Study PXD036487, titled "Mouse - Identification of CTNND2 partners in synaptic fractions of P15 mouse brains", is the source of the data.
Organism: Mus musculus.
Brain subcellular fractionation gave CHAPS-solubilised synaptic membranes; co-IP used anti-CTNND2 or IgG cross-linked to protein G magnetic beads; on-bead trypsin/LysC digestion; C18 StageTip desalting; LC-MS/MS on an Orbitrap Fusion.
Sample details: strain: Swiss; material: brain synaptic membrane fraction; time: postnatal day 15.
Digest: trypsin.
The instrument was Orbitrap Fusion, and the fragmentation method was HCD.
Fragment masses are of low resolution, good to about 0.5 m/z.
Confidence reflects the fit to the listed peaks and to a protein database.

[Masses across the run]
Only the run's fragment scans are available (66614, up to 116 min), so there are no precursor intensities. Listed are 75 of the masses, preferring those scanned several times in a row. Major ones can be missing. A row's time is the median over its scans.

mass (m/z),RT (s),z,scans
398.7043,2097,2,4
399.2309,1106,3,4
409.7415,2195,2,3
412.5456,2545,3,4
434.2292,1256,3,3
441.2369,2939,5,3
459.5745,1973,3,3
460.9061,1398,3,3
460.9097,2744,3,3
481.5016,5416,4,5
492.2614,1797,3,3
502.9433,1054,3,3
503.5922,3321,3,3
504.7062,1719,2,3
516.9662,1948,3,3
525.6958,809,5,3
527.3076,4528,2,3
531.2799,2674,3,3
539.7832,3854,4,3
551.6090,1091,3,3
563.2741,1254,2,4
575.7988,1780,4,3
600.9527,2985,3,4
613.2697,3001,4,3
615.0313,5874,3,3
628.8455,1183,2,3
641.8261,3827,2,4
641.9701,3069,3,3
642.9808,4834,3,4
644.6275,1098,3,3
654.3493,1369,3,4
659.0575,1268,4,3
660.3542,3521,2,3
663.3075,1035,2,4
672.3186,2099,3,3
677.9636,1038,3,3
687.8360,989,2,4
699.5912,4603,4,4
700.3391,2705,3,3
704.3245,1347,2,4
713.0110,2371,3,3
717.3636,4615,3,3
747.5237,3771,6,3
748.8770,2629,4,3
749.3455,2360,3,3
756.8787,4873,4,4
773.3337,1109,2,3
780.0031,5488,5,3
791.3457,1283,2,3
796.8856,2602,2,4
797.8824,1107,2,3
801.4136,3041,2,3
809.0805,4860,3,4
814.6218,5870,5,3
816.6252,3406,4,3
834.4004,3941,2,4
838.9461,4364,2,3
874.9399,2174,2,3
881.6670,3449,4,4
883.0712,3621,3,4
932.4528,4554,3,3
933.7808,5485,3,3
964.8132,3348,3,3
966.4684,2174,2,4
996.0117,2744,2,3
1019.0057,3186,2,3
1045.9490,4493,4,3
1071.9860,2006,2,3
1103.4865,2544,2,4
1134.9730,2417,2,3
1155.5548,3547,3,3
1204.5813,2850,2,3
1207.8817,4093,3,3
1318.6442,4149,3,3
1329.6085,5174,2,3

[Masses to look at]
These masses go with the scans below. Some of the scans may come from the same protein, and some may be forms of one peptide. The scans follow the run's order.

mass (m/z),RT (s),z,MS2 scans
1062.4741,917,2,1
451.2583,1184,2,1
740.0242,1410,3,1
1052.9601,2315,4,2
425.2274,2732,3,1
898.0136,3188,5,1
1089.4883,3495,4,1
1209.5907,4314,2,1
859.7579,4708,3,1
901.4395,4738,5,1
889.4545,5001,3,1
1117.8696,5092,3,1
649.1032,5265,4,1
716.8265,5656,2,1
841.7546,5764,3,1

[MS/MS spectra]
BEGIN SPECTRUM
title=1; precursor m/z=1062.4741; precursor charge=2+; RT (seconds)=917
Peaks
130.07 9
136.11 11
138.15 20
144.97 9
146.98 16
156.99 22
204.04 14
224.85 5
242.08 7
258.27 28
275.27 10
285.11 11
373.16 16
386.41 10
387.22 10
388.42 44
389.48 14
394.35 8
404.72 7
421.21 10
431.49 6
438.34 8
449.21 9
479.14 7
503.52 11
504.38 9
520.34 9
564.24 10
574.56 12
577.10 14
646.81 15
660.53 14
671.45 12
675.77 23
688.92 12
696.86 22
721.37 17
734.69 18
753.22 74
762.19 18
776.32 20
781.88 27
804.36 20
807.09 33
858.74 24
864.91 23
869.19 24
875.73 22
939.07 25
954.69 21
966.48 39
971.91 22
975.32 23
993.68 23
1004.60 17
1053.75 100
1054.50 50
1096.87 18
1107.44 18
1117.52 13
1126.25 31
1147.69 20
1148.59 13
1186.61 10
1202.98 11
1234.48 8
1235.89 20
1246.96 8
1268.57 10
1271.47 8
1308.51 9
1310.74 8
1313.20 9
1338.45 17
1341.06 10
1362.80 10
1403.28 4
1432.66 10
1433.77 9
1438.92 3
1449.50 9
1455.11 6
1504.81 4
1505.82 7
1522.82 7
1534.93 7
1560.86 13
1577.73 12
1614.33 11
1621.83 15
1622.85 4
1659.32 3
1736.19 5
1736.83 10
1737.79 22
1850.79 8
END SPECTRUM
Plausible peptides: {"SSSEGGDAGNDTRNTTADLQK": "99%"}
Protein: Hepatoma-derived growth factor-related protein 3 (Hdgfl3, Q9JMG7)
Assigned peaks: 146.98 y1 or a2; 258.27 y2-NH3; 275.27 y2; 373.16 b4-H2O; 388.42 y3; 389.48 y3 13C; 503.52 y4; 574.56 y5 or y10++; 688.92 y12++; 753.22 y14++; 776.32 y7; 869.19 b18++; 966.48 y19-H2O++; 1053.75 prec-H2O++; 1147.69 y10; 1148.59 y10 13C; 1234.48 b13; 1432.66 b15-NH3; 1449.50 b15; 1504.81 y14; 1522.82 a16; 1621.83 b17; 1622.85 b17 13C; 1736.83 b18

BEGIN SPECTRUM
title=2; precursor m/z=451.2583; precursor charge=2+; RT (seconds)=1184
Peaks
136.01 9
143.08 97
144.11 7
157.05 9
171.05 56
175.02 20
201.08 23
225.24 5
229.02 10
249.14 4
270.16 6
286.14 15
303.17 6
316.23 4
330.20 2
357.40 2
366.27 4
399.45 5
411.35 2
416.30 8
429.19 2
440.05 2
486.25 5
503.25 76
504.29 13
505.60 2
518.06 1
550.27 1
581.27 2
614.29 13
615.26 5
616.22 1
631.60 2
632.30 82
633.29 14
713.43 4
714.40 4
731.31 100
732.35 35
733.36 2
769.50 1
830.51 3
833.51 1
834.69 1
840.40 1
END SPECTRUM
Plausible peptides: {"GIIDSQIR": "95%"}
Protein: Nesprin-1 (Syne1, Q6ZWR6)
Assigned peaks: 143.08 a2; 157.05 y1-H2O; 171.05 b2; 175.02 y1; 270.16 y2-H2O; 366.27 y6++; 416.30 y3; 503.25 y4; 504.29 y4 13C; 614.29 b6; 615.26 b6 13C; 713.43 y6-H2O; 714.40 y6-NH3; 731.31 y6; 732.35 y6 13C

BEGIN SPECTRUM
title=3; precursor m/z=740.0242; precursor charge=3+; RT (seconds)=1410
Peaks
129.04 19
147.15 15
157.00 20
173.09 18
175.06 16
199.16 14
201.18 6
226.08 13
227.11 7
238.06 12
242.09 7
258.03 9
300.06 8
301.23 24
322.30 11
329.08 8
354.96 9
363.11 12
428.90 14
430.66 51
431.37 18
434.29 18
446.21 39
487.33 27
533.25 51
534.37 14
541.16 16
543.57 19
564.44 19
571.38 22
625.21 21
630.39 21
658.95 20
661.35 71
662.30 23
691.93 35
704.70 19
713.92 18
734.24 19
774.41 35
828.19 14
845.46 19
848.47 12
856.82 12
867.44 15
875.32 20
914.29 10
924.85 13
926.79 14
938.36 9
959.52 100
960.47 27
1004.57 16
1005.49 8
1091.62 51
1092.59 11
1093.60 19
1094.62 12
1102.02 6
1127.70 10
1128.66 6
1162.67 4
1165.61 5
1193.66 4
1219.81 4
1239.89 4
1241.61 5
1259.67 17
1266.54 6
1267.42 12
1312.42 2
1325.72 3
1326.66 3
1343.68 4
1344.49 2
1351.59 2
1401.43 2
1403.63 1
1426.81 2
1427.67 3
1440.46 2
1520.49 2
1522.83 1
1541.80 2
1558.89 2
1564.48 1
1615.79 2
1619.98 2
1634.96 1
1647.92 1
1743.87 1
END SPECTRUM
Plausible peptides: {"KEASSPSSANPASETLQSPSSR": "99%"}
Protein: Synaptotagmin-6 (Syt6, Q9R0N8)
Assigned peaks: 175.06 y1; 258.03 b2; 301.23 a3; 329.08 b3; 446.21 y4; 533.25 y5; 534.37 y5 13C; 564.44 b12++; 630.39 y12++; 661.35 y6; 662.30 y6 13C; 713.92 b15-H2O++ or y14-H2O++; 734.24 prec-H2O+++; 774.41 y7 or b8; 845.46 b9; 959.52 b10; 960.47 b10 13C; 1004.57 y9; 1005.49 y9 13C; 1091.62 y10; 1092.59 y10 13C; 1127.70 b12; 1128.66 b12 13C; 1162.67 y11; 1241.61 y12-H2O; 1259.67 y12; 1325.72 b14-H2O; 1326.66 b14-NH3; 1343.68 b14; 1344.49 b14 13C

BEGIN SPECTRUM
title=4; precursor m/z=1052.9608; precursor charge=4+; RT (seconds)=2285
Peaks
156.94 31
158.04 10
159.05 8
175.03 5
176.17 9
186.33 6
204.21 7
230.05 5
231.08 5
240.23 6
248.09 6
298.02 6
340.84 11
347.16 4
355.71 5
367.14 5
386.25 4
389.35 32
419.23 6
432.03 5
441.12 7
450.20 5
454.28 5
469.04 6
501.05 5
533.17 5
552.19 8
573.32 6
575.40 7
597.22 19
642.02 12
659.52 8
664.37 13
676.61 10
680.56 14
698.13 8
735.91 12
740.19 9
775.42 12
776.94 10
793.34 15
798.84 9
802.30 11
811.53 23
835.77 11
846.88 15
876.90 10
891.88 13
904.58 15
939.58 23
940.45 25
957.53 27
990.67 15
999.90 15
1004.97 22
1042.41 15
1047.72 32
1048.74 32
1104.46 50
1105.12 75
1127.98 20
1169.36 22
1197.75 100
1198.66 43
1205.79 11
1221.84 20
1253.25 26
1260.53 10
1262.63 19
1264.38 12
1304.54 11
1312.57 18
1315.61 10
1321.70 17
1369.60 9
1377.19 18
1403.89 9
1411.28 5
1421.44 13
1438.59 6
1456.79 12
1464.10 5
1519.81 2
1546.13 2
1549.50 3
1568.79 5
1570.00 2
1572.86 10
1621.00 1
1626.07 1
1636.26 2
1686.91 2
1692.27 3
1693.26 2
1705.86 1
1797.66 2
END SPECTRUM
Plausible peptides: {"FTGYQTIQQQSSSETEGEGGNTADASSEEEGDRVEDGKGK": "99%"}
Protein: Hepatoma-derived growth factor-related protein 3 (Hdgfl3, Q9JMG7)
Assigned peaks: 204.21 y2; 231.08 b2-H2O; 389.35 y4; 597.22 b5; 642.02 b11++; 798.84 y24+++; 811.53 b7; 846.88 y16++; 904.58 y17++; 939.58 b8; 990.67 y19++; 1047.72 y20++; 1048.74 prec-H2O++++; 1104.46 y22++; 1169.36 y23++; 1197.75 y24++; 1253.25 y25-H2O++; 1312.57 y26++; 1369.60 b12; 1377.19 y27++; 1456.79 b13; 1464.10 y29++; 1568.79 b14-NH3; 1686.91 b15

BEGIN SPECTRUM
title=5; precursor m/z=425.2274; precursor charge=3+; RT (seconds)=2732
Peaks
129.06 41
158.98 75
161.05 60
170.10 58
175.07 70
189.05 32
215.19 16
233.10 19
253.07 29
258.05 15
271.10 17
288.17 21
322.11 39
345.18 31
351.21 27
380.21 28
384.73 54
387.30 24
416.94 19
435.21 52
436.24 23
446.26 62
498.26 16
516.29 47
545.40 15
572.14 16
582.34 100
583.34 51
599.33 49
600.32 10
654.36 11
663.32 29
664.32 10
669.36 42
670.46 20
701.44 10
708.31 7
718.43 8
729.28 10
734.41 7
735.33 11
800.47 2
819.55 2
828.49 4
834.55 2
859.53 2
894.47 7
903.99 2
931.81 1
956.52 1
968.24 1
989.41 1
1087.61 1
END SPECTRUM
Plausible peptides: {"LEHWYVTGLR": "99%"}
Protein: Intermembrane lipid transfer protein VPS13C (Vps13c, Q8BX70)
Assigned peaks: 158.98 W immonium; 175.07 y1; 215.19 a2; 271.10 y2-NH3; 288.17 y2; 345.18 y3; 380.21 b3; 446.26 y4; 516.29 y8++; 545.40 y5; 708.31 y6; 729.28 b5; 800.47 a6; 828.49 b6; 894.47 y7

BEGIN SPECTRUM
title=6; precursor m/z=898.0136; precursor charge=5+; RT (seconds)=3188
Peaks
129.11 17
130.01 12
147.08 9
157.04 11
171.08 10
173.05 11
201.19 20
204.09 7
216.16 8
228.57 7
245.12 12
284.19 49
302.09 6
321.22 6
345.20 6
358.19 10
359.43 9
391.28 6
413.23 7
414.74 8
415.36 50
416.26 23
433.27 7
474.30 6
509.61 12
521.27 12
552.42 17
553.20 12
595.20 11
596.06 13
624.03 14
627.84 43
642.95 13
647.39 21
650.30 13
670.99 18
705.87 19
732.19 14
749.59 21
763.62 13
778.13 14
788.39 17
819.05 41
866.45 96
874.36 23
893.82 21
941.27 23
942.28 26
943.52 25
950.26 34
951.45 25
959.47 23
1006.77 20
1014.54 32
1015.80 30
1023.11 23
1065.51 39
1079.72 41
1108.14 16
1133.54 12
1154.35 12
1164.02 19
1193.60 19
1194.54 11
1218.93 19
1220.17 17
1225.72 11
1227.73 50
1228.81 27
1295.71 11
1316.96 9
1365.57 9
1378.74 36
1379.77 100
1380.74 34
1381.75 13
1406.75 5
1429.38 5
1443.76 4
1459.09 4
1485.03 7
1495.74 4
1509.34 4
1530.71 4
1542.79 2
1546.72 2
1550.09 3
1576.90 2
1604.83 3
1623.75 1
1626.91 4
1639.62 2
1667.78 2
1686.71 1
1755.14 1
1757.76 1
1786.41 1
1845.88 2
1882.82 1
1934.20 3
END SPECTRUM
Plausible peptides: {"KSHSTYDHVRDQTVESSSLPMESQEEEATENSTLESLSSK isolated at M+3": "98%"}
Protein: Metabotropic glycine receptor (Gpr158, Q8C419)
Assigned peaks: 129.11 y1-H2O; 147.08 y1; 216.16 b2; 321.22 y3; 521.27 y5; 650.30 y6; 763.62 y7; 819.05 b7 or b14-H2O++; 893.82 prec-H2O^5; 1023.11 b18++; 1065.51 y10; 1079.72 b19++; 1193.60 b21++ or b10-H2O; 1295.71 y12; 1365.57 b24++; 1495.74 y14; 1550.09 b27-H2O++; 1626.91 a14

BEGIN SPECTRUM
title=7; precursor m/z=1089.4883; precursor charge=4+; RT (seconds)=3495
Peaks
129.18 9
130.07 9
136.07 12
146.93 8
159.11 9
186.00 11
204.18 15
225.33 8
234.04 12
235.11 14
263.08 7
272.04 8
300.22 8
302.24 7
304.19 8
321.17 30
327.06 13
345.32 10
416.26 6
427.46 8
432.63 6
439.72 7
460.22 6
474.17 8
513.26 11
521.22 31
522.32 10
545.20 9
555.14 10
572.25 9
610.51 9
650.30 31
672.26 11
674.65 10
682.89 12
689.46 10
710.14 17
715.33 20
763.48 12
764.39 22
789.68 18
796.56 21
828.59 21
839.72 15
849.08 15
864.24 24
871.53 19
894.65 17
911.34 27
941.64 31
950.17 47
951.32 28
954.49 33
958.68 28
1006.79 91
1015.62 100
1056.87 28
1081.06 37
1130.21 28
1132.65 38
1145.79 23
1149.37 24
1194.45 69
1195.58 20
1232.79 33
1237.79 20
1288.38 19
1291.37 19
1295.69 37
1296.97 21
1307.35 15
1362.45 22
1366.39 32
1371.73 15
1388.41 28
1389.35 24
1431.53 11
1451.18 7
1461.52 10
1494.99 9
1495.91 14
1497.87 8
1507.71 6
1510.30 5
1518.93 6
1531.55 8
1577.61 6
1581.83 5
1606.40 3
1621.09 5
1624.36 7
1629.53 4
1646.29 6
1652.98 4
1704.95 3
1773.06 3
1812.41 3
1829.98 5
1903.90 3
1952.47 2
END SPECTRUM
Plausible peptides: {"SHSTYDHVRDQTVESSSLPMESQEEEATENSTLESLSSK": "99%"}
Protein: Metabotropic glycine receptor (Gpr158, Q8C419)
Assigned peaks: 136.07 Y immonium; 146.93 y1; 234.04 y2; 304.19 y3-NH3; 321.17 y3; 416.26 y4-H2O; 432.63 y8++; 521.22 y5; 522.32 y5 13C; 650.30 y6; 763.48 y7; 796.56 b21+++; 828.59 b14++; 864.24 y8; 911.34 b24+++; 941.64 y17++; 954.49 b25+++; 1015.62 b18++; 1194.45 y11; 1195.58 y11 13C; 1237.79 b22++; 1295.69 y12; 1307.35 y24++; 1366.39 y13 or b24++; 1494.99 b26++; 1952.47 b35-H2O++

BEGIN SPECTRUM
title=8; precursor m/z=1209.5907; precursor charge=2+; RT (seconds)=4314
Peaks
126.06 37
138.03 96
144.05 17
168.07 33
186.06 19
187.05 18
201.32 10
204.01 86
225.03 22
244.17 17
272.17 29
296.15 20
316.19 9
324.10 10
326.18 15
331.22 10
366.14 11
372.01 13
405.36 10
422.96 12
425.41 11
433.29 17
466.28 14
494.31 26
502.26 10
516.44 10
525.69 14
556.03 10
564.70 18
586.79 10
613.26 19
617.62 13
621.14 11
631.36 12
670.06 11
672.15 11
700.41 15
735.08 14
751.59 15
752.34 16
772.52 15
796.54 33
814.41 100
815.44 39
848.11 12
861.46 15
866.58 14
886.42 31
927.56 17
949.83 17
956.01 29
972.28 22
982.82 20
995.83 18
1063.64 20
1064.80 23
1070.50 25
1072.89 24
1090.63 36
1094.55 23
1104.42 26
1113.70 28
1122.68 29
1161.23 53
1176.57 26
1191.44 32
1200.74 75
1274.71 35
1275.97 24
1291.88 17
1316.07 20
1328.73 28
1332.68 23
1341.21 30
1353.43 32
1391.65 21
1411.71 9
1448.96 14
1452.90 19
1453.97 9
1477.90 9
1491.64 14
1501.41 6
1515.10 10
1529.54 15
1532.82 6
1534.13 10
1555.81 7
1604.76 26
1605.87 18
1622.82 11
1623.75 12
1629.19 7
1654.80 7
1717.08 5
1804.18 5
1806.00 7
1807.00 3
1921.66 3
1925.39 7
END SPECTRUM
Plausible peptides: {"HSSATESADSIEIYIPEAQTRL": "90%"}
Protein: Disks large-associated protein 3 (Dlgap3, Q6PFD5)
Assigned peaks: 225.03 b2; 466.28 b5-H2O; 613.26 b6; 700.41 b7 or y6-NH3; 814.41 y7; 815.44 y7 13C; 886.42 b9; 927.56 y8; 1090.63 y9; 1200.74 prec-H2O++; 1328.73 b13; 1332.68 y11; 1491.64 b14; 1532.82 y13; 1604.76 b15; 1605.87 b15 13C; 1806.00 y16; 1807.00 y16 13C

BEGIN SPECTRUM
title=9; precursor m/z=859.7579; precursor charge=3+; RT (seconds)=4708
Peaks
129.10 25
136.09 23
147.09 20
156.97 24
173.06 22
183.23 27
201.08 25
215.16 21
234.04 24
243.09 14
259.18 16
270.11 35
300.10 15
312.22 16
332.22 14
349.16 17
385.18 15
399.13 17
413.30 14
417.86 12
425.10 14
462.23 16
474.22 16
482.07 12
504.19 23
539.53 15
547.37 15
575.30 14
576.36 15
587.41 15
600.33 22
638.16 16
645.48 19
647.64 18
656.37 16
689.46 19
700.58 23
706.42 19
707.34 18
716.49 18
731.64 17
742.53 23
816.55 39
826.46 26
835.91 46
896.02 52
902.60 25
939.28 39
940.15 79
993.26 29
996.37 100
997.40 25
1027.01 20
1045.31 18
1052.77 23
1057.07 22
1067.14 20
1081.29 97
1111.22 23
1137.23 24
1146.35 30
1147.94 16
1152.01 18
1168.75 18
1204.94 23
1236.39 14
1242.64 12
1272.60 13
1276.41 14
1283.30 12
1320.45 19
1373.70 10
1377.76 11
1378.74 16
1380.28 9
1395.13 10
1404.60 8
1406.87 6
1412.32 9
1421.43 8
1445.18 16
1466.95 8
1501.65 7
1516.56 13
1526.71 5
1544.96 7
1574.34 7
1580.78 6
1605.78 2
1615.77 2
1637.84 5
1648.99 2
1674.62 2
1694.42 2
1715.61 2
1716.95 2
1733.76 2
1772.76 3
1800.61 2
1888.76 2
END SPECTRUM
Plausible peptides: {"SSLEGLISGPQESKEEAEMILDSK": "98%"}
Protein: Nesprin-1 (Syne1, Q6ZWR6)
Assigned peaks: 147.09 y1 or a2; 234.04 y2; 270.11 b3-H2O; 332.22 y3-NH3; 349.16 y3; 462.23 y4; 474.22 b5; 575.30 y5; 587.41 b6; 689.46 y6-NH3; 700.58 b7; 706.42 y6; 816.55 a9; 835.91 y7 or b16++; 896.02 y16++; 939.28 y17++; 993.26 b19-H2O++; 996.37 y18++; 1052.77 y19++ or b11-NH3; 1081.29 y20++

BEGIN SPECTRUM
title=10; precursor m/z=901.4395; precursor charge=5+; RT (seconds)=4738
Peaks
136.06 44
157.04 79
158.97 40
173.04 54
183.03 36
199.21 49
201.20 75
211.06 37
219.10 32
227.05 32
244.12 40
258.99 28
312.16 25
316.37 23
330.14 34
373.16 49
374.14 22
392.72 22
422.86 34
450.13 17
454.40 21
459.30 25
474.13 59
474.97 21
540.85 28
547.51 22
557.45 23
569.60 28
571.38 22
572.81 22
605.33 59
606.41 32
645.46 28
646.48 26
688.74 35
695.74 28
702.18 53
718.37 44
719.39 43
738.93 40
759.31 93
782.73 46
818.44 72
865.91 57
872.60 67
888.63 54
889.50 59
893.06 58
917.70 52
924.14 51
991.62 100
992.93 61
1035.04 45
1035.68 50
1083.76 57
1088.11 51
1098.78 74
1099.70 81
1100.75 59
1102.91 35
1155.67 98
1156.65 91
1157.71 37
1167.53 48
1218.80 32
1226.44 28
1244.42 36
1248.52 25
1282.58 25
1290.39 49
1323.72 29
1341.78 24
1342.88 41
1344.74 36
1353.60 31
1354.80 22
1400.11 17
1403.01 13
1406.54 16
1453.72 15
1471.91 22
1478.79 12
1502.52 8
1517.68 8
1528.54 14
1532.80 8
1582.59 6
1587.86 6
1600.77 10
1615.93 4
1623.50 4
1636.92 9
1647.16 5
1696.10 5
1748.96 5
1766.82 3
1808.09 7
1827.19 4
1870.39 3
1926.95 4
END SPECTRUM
Plausible peptides: {"VCSLLEDWRGLLQDALMQCQEFHEMSHALLLMLENIDR isolated at M+3": "85%"}
Protein: Nesprin-1 (Syne1, Q6ZWR6)
Assigned peaks: 157.04 y1-H2O; 158.97 W immonium; 258.99 b5++ or y4++; 645.46 b6; 759.31 y6; 893.06 y15++; 992.93 b25+++; 1035.04 y17++; 1088.11 b19++; 1282.58 y11-H2O; 1290.39 b22++; 1344.74 y22++; 1600.77 b27++ or a14; 1766.82 y15-H2O; 1926.95 b17-NH3

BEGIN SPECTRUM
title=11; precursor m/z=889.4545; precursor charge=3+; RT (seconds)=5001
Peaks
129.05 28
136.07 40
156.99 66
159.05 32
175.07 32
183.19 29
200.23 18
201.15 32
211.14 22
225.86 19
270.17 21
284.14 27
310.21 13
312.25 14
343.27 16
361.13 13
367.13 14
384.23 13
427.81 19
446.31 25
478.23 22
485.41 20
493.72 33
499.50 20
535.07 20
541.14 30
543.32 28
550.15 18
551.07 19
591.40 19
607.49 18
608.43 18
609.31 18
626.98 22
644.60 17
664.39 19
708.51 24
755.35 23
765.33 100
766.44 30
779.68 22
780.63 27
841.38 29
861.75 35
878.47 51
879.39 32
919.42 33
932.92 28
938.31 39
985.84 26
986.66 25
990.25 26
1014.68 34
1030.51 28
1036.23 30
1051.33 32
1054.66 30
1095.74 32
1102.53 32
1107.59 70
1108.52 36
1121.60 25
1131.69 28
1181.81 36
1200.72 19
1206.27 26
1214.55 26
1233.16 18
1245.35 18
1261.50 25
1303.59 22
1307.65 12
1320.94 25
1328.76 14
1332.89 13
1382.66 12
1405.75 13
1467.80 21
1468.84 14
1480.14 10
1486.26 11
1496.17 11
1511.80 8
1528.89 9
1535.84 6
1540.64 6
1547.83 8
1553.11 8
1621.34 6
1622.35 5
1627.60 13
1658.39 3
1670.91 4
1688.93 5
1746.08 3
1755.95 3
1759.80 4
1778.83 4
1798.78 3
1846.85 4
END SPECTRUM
Plausible peptides: {"QQKEEETILVFNVTQLGTEATMR isolated at M+1": "99%"}
Protein: Intermembrane lipid transfer protein VPS13C (Vps13c, Q8BX70)
Assigned peaks: 156.99 y1-H2O; 175.07 y1; 367.13 b3-H2O; 478.23 y4; 493.72 b8++; 607.49 y5; 664.39 b11-H2O++; 708.51 y6; 755.35 b6-NH3; 765.33 y7; 766.44 y7 13C; 878.47 y8; 879.39 y8 13C; 1030.51 b18++; 1107.59 y10; 1108.52 y10 13C; 1467.80 y13; 1468.84 y13 13C; 1540.64 b13-H2O

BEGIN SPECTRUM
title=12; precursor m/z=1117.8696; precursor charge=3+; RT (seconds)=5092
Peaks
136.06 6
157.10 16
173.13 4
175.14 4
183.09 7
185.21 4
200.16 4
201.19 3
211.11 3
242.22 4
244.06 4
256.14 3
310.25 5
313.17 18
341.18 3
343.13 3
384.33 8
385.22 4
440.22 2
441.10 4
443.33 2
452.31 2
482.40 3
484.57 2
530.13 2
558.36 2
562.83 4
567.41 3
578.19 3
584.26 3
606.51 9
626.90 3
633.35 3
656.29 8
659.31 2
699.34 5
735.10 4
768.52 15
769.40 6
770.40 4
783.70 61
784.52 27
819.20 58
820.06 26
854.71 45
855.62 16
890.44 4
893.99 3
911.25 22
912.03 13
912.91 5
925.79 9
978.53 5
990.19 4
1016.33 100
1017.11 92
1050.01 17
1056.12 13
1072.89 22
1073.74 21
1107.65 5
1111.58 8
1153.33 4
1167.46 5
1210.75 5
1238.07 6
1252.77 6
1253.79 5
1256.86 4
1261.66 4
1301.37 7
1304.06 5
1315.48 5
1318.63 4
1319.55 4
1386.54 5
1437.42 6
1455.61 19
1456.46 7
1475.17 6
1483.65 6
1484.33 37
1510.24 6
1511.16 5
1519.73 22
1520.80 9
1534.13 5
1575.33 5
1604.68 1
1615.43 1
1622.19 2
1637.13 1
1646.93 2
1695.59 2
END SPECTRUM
Plausible peptides: {"AIQAGCSQDDDCLPLLAAPASVSGRPGSSFNFR isolated at M+1": "99%"}
Protein: Disks large-associated protein 3 (Dlgap3, Q6PFD5)
Assigned peaks: 157.10 a2 or y1-H2O; 175.14 y1; 185.21 b2; 313.17 b3; 384.33 b4; 441.10 b5; 562.83 y10++; 606.51 y11++; 656.29 y12++; 699.34 y13++; 783.70 y15++; 819.20 y16++; 854.71 y17++; 911.25 y18++ or y8; 1016.33 y20++; 1056.12 y31+++; 1072.89 y21++; 1111.58 prec-H2O+++; 1455.61 y28++; 1484.33 y29++; 1519.73 y30++

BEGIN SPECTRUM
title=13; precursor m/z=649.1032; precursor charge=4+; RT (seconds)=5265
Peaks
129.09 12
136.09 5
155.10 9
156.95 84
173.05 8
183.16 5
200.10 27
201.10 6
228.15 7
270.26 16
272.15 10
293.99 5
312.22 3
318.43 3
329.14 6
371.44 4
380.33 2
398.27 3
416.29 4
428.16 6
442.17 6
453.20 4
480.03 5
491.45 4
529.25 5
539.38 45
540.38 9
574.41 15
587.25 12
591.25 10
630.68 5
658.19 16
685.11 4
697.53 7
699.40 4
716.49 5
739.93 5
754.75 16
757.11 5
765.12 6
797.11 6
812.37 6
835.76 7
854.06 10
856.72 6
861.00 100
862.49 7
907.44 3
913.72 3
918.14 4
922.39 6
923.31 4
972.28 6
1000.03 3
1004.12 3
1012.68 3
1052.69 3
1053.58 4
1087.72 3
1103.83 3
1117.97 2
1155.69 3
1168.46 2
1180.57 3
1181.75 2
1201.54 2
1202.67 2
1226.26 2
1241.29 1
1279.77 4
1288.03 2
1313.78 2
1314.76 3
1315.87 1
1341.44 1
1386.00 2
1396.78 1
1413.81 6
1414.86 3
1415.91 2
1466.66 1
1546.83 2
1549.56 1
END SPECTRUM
Plausible peptides: {"RTESIATQAENLVKEAAELPLGPR": "99%"}
Protein: Nesprin-1 (Syne1, Q6ZWR6)
Assigned peaks: 129.09 a1; 156.95 y1-H2O; 270.26 y5++; 272.15 y2; 312.22 y3-NH3; 329.14 y3; 380.33 b7++; 442.17 y4; 539.38 y5; 540.38 y5 13C; 587.25 b5; 591.25 y11++; 658.19 b6 or b12++; 854.06 y16++; 918.14 y17++; 1004.12 y19++; 1052.69 y10; 1087.72 b10; 1180.57 y11; 1181.75 y11 13C; 1201.54 b11; 1202.67 b11 13C; 1279.77 y12; 1314.76 b12; 1315.87 b12 13C; 1413.81 b13; 1414.86 b13 13C

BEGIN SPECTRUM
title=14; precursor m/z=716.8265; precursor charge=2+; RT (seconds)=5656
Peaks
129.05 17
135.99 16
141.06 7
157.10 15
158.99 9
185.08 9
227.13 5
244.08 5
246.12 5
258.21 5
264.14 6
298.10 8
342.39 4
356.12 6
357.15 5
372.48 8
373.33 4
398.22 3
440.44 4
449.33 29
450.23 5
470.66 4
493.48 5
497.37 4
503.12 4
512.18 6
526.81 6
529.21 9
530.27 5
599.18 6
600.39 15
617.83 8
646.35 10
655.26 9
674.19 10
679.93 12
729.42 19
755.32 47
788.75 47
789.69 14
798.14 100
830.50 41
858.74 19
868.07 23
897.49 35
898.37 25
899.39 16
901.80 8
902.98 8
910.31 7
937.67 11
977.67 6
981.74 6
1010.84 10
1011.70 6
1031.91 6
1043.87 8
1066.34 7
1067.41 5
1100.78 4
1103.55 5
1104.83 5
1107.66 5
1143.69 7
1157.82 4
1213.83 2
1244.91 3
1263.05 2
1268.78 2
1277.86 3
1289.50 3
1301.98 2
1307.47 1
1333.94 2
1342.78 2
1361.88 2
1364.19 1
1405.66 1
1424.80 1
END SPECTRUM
Plausible peptides: no peptide assigned

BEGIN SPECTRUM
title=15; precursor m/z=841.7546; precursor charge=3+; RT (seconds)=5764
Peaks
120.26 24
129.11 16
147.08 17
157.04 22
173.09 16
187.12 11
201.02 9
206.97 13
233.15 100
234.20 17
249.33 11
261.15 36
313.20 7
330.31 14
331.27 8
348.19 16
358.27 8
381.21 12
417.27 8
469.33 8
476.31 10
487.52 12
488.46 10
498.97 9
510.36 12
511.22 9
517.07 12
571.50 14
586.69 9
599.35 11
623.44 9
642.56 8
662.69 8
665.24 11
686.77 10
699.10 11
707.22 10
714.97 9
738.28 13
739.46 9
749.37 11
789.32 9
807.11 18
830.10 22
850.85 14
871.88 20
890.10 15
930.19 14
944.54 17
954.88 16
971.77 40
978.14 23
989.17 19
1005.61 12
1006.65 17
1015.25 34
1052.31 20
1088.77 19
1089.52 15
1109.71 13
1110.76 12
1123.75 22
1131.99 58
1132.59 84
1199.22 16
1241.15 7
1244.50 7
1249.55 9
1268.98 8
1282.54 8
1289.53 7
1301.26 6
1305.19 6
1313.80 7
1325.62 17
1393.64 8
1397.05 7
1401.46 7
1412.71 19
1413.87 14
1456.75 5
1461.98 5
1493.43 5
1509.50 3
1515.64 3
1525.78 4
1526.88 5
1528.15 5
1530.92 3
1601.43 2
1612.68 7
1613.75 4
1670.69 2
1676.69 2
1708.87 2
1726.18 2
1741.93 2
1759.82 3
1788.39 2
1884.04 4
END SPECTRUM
Plausible peptides: {"FLSFSSLESLSSELEQTKEFSK": "99%"}
Protein: Nesprin-1 (Syne1, Q6ZWR6)
Assigned peaks: 129.11 y1-H2O; 147.08 y1; 233.15 a2; 261.15 b2; 348.19 b3; 381.21 y3; 498.97 y8++; 510.36 y4; 807.11 y14++; 871.88 y15++; 971.77 y17++; 1015.25 y18++; 1088.77 y19++; 1109.71 y9; 1131.99 y20++; 1325.62 y11; 1412.71 y12; 1413.87 y12 13C; 1525.78 y13; 1612.68 y14; 1613.75 y14 13C; 1741.93 y15

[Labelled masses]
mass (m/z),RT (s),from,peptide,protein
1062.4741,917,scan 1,SSSEGGDAGNDTRNTTADLQK,Hdgfl3
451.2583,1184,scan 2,GIIDSQIR,Syne1
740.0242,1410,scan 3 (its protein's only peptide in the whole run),KEASSPSSANPASETLQSPSSR,Syt6 (rests on one peptide)
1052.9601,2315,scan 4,FTGYQTIQQQSSSETEGEGGNTADASSEEEGDRVEDGKGK,Hdgfl3
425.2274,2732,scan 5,LEHWYVTGLR,Vps13c
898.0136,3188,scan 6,KSHSTYDHVRDQTVESSSLPMESQEEEATENSTLESLSSK isolated at M+3,Gpr158
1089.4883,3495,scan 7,SHSTYDHVRDQTVESSSLPMESQEEEATENSTLESLSSK,Gpr158
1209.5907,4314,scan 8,HSSATESADSIEIYIPEAQTRL,Dlgap3
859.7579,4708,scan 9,SSLEGLISGPQESKEEAEMILDSK,Syne1
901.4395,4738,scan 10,VCSLLEDWRGLLQDALMQCQEFHEMSHALLLMLENIDR isolated at M+3,Syne1
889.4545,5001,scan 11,QQKEEETILVFNVTQLGTEATMR isolated at M+1,Vps13c
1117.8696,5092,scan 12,AIQAGCSQDDDCLPLLAAPASVSGRPGSSFNFR isolated at M+1,Dlgap3
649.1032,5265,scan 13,RTESIATQAENLVKEAAELPLGPR,Syne1
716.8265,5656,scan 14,unknown,-
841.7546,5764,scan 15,FLSFSSLESLSSELEQTKEFSK,Syne1

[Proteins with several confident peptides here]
- Scans 1 and 4: 2 peptides of Hepatoma-derived growth factor-related protein 3 (Hdgfl3, Q9JMG7). These scans cover residues 96-135 and 177-197 of its 202 residues.
- Scans 2, 9, 10, 13 and 15: 5 peptides of Nesprin-1 (Syne1, Q6ZWR6). These scans cover residues 1243-1266, 1364-1409, 7559-7566 and 8536-8573 of its 8799 residues.
- Scans 5 and 11: 2 peptides of Intermembrane lipid transfer protein VPS13C (Vps13c, Q8BX70). These scans cover residues 578-587 and 926-948 of its 3748 residues.
- Scans 6 and 7: 2 peptides of Metabotropic glycine receptor (Gpr158, Q8C419). These scans cover residues 816-855 of its 1200 residues.
- Scans 8 and 12: 2 peptides of Disks large-associated protein 3 (Dlgap3, Q6PFD5). These scans cover residues 504-536 and 956-977 of its 977 residues.